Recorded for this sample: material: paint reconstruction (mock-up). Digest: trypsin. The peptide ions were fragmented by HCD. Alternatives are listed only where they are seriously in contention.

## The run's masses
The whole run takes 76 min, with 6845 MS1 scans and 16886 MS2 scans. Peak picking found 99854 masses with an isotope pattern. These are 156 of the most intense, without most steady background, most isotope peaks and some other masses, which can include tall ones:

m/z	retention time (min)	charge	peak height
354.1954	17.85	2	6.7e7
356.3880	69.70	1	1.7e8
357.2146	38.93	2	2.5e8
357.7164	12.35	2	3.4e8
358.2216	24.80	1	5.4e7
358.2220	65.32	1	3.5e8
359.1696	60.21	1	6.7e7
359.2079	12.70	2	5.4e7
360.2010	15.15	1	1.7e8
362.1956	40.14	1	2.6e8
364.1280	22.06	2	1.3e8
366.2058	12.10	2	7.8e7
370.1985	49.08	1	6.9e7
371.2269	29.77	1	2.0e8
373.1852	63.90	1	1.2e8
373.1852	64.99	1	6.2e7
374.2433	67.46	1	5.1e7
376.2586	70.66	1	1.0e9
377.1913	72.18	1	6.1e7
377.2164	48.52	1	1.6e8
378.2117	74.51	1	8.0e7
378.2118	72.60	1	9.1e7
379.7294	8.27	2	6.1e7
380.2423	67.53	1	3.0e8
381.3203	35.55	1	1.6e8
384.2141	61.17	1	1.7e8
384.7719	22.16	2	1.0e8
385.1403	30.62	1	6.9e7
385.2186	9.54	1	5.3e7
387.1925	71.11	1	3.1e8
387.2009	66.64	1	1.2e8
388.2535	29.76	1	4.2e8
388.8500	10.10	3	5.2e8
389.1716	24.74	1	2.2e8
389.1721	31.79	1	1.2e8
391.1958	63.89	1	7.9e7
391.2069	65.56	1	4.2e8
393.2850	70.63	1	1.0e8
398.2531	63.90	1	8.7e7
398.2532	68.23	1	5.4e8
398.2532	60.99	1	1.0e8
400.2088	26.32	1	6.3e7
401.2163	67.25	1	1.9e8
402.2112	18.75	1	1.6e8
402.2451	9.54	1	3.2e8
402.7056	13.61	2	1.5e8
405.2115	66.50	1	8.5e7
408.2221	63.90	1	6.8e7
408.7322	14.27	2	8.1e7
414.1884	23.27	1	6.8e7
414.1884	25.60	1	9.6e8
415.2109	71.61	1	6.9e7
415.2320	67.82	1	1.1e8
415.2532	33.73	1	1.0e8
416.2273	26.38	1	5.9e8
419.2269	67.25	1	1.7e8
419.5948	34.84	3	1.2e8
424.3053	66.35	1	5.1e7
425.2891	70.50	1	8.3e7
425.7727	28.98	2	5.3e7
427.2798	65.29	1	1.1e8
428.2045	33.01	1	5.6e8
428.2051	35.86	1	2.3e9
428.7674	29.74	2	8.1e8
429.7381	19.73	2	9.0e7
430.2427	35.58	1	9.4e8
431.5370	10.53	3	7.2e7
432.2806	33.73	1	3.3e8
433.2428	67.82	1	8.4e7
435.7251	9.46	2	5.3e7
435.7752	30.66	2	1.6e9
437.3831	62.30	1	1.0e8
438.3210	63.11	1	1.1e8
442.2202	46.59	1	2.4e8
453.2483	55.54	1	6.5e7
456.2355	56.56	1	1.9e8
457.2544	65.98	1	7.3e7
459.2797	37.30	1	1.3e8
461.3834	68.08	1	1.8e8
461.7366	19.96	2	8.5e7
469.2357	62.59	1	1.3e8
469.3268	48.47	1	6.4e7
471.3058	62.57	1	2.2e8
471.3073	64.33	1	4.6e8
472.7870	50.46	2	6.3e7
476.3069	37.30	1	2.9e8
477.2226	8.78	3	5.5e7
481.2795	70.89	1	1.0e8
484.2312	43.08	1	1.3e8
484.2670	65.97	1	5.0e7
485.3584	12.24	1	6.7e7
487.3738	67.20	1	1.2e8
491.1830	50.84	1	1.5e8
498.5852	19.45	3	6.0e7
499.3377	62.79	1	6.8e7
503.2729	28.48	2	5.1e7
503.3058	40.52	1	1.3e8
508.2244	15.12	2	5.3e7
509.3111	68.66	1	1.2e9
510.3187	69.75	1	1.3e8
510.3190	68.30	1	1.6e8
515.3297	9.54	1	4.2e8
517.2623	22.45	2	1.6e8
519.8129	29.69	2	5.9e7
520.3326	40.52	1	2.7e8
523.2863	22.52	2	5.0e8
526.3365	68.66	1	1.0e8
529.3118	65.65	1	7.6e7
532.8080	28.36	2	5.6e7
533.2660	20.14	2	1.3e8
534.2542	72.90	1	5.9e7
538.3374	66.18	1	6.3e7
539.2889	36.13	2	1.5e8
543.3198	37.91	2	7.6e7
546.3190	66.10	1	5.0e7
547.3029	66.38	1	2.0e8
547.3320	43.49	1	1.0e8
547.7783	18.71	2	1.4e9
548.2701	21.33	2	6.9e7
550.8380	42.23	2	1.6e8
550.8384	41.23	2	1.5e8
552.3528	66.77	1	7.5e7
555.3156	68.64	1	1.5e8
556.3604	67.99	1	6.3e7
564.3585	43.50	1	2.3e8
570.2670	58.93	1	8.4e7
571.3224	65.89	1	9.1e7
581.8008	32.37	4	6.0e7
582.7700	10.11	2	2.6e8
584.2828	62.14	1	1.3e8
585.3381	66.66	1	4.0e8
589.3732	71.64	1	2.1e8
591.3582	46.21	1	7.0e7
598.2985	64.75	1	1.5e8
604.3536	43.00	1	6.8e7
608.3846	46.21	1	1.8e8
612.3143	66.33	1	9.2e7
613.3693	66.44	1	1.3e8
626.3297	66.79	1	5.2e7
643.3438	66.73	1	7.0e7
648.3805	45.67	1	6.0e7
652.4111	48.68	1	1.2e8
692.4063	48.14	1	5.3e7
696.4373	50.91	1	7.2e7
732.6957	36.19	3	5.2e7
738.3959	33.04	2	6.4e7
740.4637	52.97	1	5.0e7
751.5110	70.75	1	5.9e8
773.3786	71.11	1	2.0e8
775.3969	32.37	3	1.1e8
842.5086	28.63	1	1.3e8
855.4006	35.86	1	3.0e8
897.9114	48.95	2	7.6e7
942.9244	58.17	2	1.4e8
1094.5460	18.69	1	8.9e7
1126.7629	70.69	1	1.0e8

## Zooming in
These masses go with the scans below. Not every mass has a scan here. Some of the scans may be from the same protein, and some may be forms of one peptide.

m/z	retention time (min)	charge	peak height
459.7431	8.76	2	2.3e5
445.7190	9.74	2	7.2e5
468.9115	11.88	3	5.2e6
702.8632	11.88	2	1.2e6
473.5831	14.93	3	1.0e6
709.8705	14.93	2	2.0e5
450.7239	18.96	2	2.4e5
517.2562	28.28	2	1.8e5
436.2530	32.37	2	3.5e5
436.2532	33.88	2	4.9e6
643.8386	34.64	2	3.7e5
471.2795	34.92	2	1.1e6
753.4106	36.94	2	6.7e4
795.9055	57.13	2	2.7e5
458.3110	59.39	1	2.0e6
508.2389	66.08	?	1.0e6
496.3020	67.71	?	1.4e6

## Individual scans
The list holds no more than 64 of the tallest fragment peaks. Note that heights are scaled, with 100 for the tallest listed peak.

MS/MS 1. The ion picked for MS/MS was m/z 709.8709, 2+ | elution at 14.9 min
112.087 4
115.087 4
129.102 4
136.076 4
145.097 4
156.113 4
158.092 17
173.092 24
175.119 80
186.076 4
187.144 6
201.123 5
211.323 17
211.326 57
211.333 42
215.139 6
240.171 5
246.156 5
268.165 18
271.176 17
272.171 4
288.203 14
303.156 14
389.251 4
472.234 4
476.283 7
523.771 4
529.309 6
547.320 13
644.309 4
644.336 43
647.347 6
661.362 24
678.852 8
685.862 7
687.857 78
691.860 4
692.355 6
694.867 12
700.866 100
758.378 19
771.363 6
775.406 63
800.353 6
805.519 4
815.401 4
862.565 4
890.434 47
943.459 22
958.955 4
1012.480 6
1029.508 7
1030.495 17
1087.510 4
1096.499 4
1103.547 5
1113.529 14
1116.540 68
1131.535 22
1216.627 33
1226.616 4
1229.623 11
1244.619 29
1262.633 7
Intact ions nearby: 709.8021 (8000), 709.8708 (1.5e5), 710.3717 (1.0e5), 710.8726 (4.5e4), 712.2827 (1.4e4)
Best candidate: ATISRDNGQSTLR, firm, 99%
Explained peaks: y1 = 175.12, y2 = 288.20, y3 = 389.25, y4 = 476.28, y6 = 661.36, y7 = 775.41, y8 = 890.43, y9++ = 523.77, b2 = 173.09, b5 = 529.31, b6 = 644.34, b7 = 758.38, b8 = 815.40, b9 = 943.46, b9++ = 472.23, b10 = 1030.50, b11 = 1131.54, b12 = 1244.62, y1-NH3 = 158.09, y2-NH3 = 271.18, y9-NH3 = 1029.51, y10-NH3 = 1116.54, y11-NH3 = 1229.62, b3-H2O = 268.17, b10-H2O = 1012.48, b11-H2O = 1113.53, b12-H2O = 1226.62, a2 = 145.10, a11 = 1103.55, a12 = 1216.63, precursor-H2O++ = 700.87, internal TI-CO = 187.14, internal IS = 201.12, internal TI = 215.14, immonium R-NH3 = 112.09

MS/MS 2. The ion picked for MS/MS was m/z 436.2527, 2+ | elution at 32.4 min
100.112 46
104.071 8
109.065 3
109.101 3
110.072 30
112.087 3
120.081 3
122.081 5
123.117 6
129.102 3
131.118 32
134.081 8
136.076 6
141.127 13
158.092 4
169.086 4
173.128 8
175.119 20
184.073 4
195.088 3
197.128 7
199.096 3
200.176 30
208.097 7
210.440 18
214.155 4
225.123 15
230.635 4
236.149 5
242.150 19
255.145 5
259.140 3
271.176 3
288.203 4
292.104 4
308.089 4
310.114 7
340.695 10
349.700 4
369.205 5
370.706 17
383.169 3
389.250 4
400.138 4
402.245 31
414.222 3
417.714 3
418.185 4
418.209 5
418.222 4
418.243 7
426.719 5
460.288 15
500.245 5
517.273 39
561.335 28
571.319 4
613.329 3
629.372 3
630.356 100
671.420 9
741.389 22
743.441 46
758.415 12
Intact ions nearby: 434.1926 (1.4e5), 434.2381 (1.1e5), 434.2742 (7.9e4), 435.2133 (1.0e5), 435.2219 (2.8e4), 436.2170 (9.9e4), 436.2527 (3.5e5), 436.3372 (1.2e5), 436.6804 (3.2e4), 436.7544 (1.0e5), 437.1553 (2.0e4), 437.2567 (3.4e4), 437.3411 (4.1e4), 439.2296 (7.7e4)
Best candidate: LQLN[Deamidated]NLR, firm, 98%
Explained peaks: y1 = 175.12, y2 = 288.20, y3 = 402.25, y4 = 517.27, y4++ = 259.14, y5 = 630.36, y6 = 758.42, b2 = 242.15, y1-NH3 = 158.09, y2-NH3 = 271.18, y4-NH3 = 500.25, y5-NH3 = 613.33, y6-NH3 = 741.39, b2-NH3 = 225.12, a2 = 214.16, immonium R-NH3 = 112.09

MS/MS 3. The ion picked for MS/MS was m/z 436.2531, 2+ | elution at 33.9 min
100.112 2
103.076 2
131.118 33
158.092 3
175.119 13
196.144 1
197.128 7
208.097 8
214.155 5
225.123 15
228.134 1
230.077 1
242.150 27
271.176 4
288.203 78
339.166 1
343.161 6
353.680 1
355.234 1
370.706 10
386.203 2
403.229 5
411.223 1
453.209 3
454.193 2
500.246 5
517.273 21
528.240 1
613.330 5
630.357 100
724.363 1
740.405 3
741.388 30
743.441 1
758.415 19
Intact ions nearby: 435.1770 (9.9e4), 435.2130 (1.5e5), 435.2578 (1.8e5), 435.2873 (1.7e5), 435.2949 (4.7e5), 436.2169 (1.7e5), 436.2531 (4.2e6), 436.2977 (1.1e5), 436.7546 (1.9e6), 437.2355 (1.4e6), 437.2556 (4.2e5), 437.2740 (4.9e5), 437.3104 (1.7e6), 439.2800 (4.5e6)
Same precursor as scan 2. A modification may sit on another residue here, which would move the fragments between the two sites. Recurring here: that scan's b2, y1, y2, y4, y5 and y6.
Best candidate: LQLNN[Deamidated]LR, firm, 99%
Explained peaks: y1 = 175.12, y2 = 288.20, y3 = 403.23, y4 = 517.27, y5 = 630.36, y6 = 758.42, b2 = 242.15, b3 = 355.23, y1-NH3 = 158.09, y2-NH3 = 271.18, y3-NH3 = 386.20, y4-NH3 = 500.25, y5-NH3 = 613.33, y6-NH3 = 741.39, b2-NH3 = 225.12, a2 = 214.16, internal LN = 228.13, internal NN[Deamidated] = 230.08, internal LNN[Deamidated] = 343.16

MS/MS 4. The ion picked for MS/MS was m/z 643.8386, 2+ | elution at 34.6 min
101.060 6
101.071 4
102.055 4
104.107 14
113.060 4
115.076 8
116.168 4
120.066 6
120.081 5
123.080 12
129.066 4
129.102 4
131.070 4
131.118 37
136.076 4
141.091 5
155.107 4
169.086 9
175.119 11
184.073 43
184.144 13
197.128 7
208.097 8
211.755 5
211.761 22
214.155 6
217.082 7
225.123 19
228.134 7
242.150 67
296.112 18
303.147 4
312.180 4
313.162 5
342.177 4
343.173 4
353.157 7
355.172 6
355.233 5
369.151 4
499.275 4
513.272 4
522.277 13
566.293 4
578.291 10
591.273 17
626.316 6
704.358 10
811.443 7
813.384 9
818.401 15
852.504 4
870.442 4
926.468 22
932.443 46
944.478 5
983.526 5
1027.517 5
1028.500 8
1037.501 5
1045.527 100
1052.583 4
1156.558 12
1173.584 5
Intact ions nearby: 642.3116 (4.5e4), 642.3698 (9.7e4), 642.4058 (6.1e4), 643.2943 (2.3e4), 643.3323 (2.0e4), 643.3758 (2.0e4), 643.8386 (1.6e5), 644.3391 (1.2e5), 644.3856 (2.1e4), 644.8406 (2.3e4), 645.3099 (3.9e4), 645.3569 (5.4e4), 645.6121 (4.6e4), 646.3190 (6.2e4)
Against scan 3, this peptide measures about 415.17 Da heavier. The peaks in common include that scan's b2 and b3. Moved by the same mass: scan 3's y3 to 818.40 (y7 here), y4 to 932.44 (y8 here), y5 to 1045.53 (y9 here), y6 to 1173.58 (y10 here).
Best candidate: LQLNNLRAEDT, firm, 99%
Explained peaks: y1 = 120.07, y5 = 591.27, y6 = 704.36, y7 = 818.40, y8 = 932.44, y9 = 1045.53, y10 = 1173.58, b2 = 242.15, b3 = 355.23, b7 = 852.50, b9 = 1052.58, y1-H2O = 102.06, y2-H2O = 217.08, y9-H2O = 1027.52, y9-NH3 = 1028.50, y10-NH3 = 1156.56, y10-H2O++ = 578.29, b2-NH3 = 225.12, b5-NH3 = 566.29, a2 = 214.16, internal LN = 228.13, internal LNN = 342.18, immonium Q = 101.07

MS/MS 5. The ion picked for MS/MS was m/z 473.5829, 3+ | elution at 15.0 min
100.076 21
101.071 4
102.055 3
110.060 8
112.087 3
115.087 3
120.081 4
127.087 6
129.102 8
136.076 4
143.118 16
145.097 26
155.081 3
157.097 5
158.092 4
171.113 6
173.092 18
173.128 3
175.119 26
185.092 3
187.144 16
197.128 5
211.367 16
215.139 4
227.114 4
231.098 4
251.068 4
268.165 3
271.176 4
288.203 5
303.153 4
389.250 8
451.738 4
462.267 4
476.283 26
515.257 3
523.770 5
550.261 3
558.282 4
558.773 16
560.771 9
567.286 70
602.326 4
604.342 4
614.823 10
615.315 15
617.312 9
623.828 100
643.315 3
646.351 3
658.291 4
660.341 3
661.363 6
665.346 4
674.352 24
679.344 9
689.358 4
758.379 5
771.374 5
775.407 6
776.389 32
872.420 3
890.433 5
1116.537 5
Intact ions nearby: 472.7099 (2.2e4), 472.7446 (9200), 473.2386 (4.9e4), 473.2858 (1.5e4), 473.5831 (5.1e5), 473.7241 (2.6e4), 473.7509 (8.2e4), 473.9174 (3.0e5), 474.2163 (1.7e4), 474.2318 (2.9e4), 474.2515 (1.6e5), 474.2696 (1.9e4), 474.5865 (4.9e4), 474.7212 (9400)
Same neutral mass as scan 1, in a different charge state and at about the same time. Recurring here: scan 1's y1, y2, y3, y4, y6, y7, y8 and y9++.
Best candidate: ATISRDNGQSTLR, firm, 99%
Explained peaks: y1 = 175.12, y2 = 288.20, y3 = 389.25, y4 = 476.28, y5 = 604.34, y6 = 661.36, y7 = 775.41, y8 = 890.43, y9++ = 523.77, y10++ = 567.29, y11++ = 623.83, y12++ = 674.35, b2 = 173.09, b7 = 758.38, y1-NH3 = 158.09, y2-NH3 = 271.18, y8-H2O = 872.42, y9-NH3++ = 515.26, y10-NH3 = 1116.54, y10-H2O++ = 558.28, y10-NH3++ = 558.77, y11-H2O++ = 614.82, y11-NH3++ = 615.32, y12-H2O++ = 665.35, b2-H2O = 155.08, b3-H2O = 268.17, a2 = 145.10, internal TI-CO = 187.14, internal TI-H2O = 197.13, internal TI = 215.14, immonium Q = 101.07, immonium R-NH3 = 112.09

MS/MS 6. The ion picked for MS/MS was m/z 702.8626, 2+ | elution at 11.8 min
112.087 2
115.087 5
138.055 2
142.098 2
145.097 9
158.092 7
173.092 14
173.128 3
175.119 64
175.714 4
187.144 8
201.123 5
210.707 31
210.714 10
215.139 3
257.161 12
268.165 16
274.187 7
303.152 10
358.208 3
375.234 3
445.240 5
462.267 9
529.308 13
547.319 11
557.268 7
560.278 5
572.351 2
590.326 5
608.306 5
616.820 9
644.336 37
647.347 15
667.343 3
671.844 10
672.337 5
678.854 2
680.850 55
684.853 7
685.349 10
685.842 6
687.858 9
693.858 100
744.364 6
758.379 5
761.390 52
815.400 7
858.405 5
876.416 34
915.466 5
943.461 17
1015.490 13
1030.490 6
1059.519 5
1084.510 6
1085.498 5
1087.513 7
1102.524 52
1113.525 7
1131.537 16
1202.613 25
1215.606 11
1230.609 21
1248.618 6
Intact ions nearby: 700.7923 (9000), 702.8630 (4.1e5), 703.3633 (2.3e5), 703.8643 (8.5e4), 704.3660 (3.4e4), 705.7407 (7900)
Best candidate: ATISRDNGQSTVR, firm, 99%
Explained peaks: y1 = 175.12, y2 = 274.19, y3 = 375.23, y4 = 462.27, y5 = 590.33, y6 = 647.35, y7 = 761.39, y8 = 876.42, y10++ = 560.28, y11++ = 616.82, y12++ = 667.34, b2 = 173.09, b5 = 529.31, b6 = 644.34, b7 = 758.38, b8 = 815.40, b9 = 943.46, b10 = 1030.49, b11 = 1131.54, b12 = 1230.61, y1-NH3 = 158.09, y2-NH3 = 257.16, y3-NH3 = 358.21, y4-NH3 = 445.24, y7-NH3 = 744.36, y8-H2O = 858.41, y9-NH3 = 1015.49, y10-NH3 = 1102.52, y11-NH3 = 1215.61, y11-NH3++ = 608.31, b3-H2O = 268.17, b11-H2O = 1113.53, b11-H2O++ = 557.27, a2 = 145.10, a9 = 915.47, a12 = 1202.61, precursor-H2O++ = 693.86, internal IS-CO = 173.13, internal TI-CO = 187.14, internal IS = 201.12, internal TI = 215.14, immonium R-NH3 = 112.09

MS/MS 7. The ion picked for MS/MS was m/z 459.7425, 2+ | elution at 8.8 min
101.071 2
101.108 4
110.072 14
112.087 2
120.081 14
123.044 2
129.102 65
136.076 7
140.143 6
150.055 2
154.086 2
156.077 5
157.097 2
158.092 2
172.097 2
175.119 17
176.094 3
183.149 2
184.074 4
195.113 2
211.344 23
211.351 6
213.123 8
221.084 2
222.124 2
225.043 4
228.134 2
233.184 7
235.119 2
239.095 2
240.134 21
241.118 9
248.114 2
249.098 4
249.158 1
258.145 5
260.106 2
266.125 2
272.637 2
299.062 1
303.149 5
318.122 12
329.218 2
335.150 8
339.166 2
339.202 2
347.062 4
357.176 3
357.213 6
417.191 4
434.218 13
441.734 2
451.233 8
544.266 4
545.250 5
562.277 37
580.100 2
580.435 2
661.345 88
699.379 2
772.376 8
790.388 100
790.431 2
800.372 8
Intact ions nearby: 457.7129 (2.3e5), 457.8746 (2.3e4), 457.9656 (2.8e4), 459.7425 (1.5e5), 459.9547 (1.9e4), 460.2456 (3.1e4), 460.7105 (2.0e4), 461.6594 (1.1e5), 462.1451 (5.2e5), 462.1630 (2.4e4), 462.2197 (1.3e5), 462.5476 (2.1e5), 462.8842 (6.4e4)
Best candidate: KEVQVC[Carbamidomethyl]R, firm, 99%
Explained peaks: y1 = 175.12, y2 = 335.15, y3 = 434.22, y4 = 562.28, y5 = 661.35, y6 = 790.39, b2 = 258.15, b3 = 357.21, y1-NH3 = 158.09, y2-NH3 = 318.12, y3-NH3 = 417.19, y4-H2O = 544.27, y4-NH3 = 545.25, y6-H2O = 772.38, b2-H2O = 240.13, b2-NH3 = 241.12, b3-H2O = 339.20, a1 = 101.11, a3 = 329.22, precursor-NH3++ = 451.23, internal VQ = 228.13, internal VC[Carbamidomethyl] = 260.11, internal EVQ-H2O = 339.17, internal EVQ = 357.18, immonium Q = 101.07, immonium R-NH3 = 112.09

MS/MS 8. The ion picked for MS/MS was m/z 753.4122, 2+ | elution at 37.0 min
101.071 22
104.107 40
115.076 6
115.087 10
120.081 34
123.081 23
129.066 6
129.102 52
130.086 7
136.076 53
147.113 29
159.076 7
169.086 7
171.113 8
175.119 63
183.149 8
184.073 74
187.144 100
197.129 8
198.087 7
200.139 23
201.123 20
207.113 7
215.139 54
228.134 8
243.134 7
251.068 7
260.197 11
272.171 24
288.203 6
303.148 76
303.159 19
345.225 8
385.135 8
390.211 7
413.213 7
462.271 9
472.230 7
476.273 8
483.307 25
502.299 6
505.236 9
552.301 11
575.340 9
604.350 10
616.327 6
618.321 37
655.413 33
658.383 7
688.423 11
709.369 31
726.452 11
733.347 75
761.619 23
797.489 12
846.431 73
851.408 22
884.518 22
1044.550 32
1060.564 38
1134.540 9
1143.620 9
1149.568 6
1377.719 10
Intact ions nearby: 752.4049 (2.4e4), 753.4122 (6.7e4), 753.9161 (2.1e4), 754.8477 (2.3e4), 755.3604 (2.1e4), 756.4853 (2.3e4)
Best candidate: KSFVC[Carbamidomethyl]SAAPGGALLK, firm, 99%
Explained peaks: y1 = 147.11, y2 = 260.20, y7 = 655.41, y8 = 726.45, y9 = 797.49, y10 = 884.52, y11 = 1044.55, y12 = 1143.62, y14 = 1377.72, b4 = 462.27, b8 = 851.41, y1-H2O = 129.10, y1-NH3 = 130.09, immonium F = 120.08

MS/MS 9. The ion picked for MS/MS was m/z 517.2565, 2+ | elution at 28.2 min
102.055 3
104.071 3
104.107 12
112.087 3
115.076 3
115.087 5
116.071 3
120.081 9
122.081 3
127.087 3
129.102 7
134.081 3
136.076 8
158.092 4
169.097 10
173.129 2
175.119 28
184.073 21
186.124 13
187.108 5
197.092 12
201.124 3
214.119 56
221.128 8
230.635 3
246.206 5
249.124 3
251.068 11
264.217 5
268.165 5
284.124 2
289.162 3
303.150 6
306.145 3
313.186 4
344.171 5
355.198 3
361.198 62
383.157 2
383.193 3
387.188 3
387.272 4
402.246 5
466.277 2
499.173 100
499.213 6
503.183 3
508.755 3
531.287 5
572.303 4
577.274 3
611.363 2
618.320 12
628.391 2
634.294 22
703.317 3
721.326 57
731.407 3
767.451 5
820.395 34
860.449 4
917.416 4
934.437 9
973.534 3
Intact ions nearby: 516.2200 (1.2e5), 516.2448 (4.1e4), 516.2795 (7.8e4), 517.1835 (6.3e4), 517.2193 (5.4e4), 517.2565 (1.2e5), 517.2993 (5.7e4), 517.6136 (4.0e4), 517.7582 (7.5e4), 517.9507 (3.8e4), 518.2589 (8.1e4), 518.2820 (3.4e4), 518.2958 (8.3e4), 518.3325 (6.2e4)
Best candidate: VNVSGTDWR, firm, 99%
Explained peaks: y1 = 175.12, y2 = 361.20, y4 = 577.27, y5 = 634.29, y6 = 721.33, y7 = 820.40, y8 = 934.44, b2 = 214.12, b3 = 313.19, y1-NH3 = 158.09, y2-NH3 = 344.17, y6-H2O = 703.32, y8-NH3 = 917.42, b2-NH3 = 197.09, b4-NH3 = 383.19, a2 = 186.12, internal VS-H2O = 169.10, internal VS = 187.11, immonium R-NH3 = 112.09

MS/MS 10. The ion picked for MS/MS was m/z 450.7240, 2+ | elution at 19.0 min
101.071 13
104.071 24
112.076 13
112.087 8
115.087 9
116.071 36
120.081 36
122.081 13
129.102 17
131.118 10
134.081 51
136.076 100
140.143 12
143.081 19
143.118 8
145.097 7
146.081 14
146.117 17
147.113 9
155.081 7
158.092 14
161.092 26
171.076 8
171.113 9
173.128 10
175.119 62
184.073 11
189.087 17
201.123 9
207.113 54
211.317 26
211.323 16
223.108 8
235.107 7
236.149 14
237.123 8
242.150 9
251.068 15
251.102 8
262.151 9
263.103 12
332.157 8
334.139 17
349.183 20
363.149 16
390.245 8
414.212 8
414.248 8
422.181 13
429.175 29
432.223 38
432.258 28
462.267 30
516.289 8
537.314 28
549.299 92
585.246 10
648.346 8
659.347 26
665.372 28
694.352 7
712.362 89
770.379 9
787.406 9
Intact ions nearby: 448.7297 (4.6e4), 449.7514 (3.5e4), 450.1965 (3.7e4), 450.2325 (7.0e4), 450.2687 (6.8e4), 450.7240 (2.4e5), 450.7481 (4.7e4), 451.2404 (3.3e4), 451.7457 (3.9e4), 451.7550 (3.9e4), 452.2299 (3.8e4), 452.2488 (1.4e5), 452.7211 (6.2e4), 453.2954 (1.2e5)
Best candidate: STYSLSSR, firm, 99%
Explained peaks: y1 = 175.12, y2 = 262.15, y3 = 349.18, y4 = 462.27, y5 = 549.30, y6 = 712.36, b2 = 189.09, y1-NH3 = 158.09, y3-NH3 = 332.16, y6-H2O = 694.35, b2-H2O = 171.08, b3-H2O = 334.14, a2 = 161.09, immonium R-NH3 = 112.09, immonium Y = 136.08

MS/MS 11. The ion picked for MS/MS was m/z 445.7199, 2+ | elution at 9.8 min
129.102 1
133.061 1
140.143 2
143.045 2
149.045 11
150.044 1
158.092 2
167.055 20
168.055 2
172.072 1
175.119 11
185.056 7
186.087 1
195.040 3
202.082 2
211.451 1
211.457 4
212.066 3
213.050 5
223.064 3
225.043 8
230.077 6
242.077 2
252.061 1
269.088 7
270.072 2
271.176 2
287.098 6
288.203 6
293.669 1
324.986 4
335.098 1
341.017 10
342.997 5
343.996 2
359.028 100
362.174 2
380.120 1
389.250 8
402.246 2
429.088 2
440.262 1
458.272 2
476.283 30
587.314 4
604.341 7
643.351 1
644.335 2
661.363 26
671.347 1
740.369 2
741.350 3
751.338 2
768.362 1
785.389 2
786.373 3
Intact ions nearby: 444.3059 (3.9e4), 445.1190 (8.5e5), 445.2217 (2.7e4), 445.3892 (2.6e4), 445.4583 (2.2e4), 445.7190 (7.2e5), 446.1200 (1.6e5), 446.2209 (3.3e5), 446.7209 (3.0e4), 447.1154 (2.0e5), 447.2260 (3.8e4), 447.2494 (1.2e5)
Relative to scan 5, this peptide measures about 528.30 Da lighter. Recurring here: that scan's y1, y2, y3, y4, y5 and y6. Moved by the same mass: that scan's b7 to 230.08 (b2 here).
Best candidate: DNGQSTLR, firm, 98%
Explained peaks: y1 = 175.12, y2 = 288.20, y3 = 389.25, y4 = 476.28, y5 = 604.34, y6 = 661.36, b2 = 230.08, b3 = 287.10, y1-NH3 = 158.09, y2-NH3 = 271.18, y4-H2O = 458.27, y5-NH3 = 587.31, y5-H2O++ = 293.67, y6-H2O = 643.35, y6-NH3 = 644.34, b2-H2O = 212.07, b2-NH3 = 213.05, b3-H2O = 269.09, b3-NH3 = 270.07, a2 = 202.08

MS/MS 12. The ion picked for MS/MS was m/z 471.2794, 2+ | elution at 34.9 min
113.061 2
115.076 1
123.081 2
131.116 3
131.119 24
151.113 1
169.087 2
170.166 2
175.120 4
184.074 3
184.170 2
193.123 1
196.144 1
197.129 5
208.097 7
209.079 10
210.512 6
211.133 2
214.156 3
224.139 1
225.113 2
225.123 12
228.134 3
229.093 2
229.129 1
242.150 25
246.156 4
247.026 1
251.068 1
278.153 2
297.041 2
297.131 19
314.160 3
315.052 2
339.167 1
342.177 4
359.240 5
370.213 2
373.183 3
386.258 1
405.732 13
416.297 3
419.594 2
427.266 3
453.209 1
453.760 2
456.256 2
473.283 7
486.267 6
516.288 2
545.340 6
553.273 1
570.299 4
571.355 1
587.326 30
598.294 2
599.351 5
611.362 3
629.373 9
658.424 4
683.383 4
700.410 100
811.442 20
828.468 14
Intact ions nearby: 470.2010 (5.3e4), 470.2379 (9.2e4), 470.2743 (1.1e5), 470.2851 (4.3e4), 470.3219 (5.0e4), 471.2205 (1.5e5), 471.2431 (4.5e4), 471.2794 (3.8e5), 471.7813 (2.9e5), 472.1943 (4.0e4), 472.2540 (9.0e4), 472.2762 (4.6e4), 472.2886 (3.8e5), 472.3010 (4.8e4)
Relative to scan 4, this peptide measures about 345.12 Da lighter. Recurring here: scan 4's b2. Moved by the same mass: scan 4's y5 to 246.16 (y2 here), y6 to 359.24 (y3 here), y7 to 473.28 (y4 here), y8 to 587.33 (y5 here), y9 to 700.41 (y6 here).
Best candidate: LQLNNLRA, firm, 99%
Explained peaks: y2 = 246.16, y3 = 359.24, y4 = 473.28, y5 = 587.33, y6 = 700.41, y7 = 828.47, b2 = 242.15, y2-NH3 = 229.13, y4-NH3 = 456.26, y5-NH3 = 570.30, y6-NH3 = 683.38, y7-NH3 = 811.44, b2-H2O = 224.14, b2-NH3 = 225.12, a2 = 214.16, internal LN = 228.13, internal NN = 229.09, internal LNN = 342.18

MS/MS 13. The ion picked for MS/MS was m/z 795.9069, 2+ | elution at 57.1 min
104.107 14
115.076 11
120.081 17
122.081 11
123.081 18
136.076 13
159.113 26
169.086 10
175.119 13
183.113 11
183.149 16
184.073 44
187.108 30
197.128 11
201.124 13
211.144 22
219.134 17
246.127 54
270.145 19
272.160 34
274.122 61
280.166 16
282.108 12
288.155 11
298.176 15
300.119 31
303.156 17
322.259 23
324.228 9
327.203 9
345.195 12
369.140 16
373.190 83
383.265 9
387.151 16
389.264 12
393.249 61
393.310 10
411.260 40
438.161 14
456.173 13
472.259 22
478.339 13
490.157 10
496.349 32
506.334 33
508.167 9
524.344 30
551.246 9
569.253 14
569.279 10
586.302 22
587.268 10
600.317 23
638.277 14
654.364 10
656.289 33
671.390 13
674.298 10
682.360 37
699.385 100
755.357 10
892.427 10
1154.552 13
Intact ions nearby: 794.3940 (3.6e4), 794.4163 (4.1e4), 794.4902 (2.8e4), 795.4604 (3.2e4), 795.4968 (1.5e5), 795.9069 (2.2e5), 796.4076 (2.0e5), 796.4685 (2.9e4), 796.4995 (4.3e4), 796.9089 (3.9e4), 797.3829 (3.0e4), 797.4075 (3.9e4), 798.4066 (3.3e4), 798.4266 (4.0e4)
Best candidate: C[Carbamidomethyl]LVVNLPSDSSLSVT, good, 90%
Explained peaks: y2 = 219.13, y9 = 892.43, b2 = 274.12, b3 = 373.19, b4 = 472.26, b5 = 586.30, b6 = 699.39, y2-H2O = 201.12, y3-H2O = 288.16, b5-NH3 = 569.28, b6-NH3 = 682.36, b11-H2O = 1154.55, a2 = 246.13, a3 = 345.20, a6 = 671.39, internal LPS-H2O = 280.17, internal PSD-H2O = 282.11, internal LPS = 298.18, internal PSD = 300.12, internal VNL = 327.20, internal PSDS = 387.15, internal PSDSSL = 587.27

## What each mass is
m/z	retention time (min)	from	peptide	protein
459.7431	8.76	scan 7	KEVQVC[Carbamidomethyl]R	Ig-like domain-containing protein (A0A8V0XLK0)
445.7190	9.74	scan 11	DNGQSTLR	a variant or close relative of Ig-like domain-containing protein (A0A8V0XLK0)
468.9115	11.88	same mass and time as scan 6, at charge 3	ATISRDNGQSTVR	Ig-like domain-containing protein (A0A8V0XLK0)
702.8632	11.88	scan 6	ATISRDNGQSTVR	Ig-like domain-containing protein (A0A8V0XLK0)
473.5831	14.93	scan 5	ATISRDNGQSTLR	a variant or close relative of Ig-like domain-containing protein (A0A8V0XLK0)
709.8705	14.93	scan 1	ATISRDNGQSTLR	a variant or close relative of Ig-like domain-containing protein (A0A8V0XLK0)
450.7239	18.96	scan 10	STYSLSSR	Ig-like domain-containing protein (A0A8V0XLK0)
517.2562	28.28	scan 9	VNVSGTDWR	Ig-like domain-containing protein (A0A8V0XLK0)
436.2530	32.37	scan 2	LQLN[Deamidated]NLR	Ig-like domain-containing protein (A0A8V0XLK0)
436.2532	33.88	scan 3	LQLNN[Deamidated]LR	Ig-like domain-containing protein (A0A8V0XLK0)
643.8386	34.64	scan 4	LQLNNLRAEDT	Ig-like domain-containing protein (A0A8V0XLK0)
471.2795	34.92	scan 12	LQLNNLRA	Ig-like domain-containing protein (A0A8V0XLK0)
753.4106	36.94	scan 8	KSFVC[Carbamidomethyl]SAAPGGALLK	Ig-like domain-containing protein (A0A8V0XLK0)
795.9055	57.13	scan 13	C[Carbamidomethyl]LVVNLPSDSSLSVT	Ig-like domain-containing protein (A0A8V0XLK0)
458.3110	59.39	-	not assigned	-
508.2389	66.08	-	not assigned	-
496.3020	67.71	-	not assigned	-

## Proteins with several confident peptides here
- Scans 1, 2, 3, 4, 5, 6, 7, 8, 9, 10, 11, 12 and 13: 11 peptides of Ig-like domain-containing protein (A0A8V0XLK0, Gallus gallus) or of its close relatives.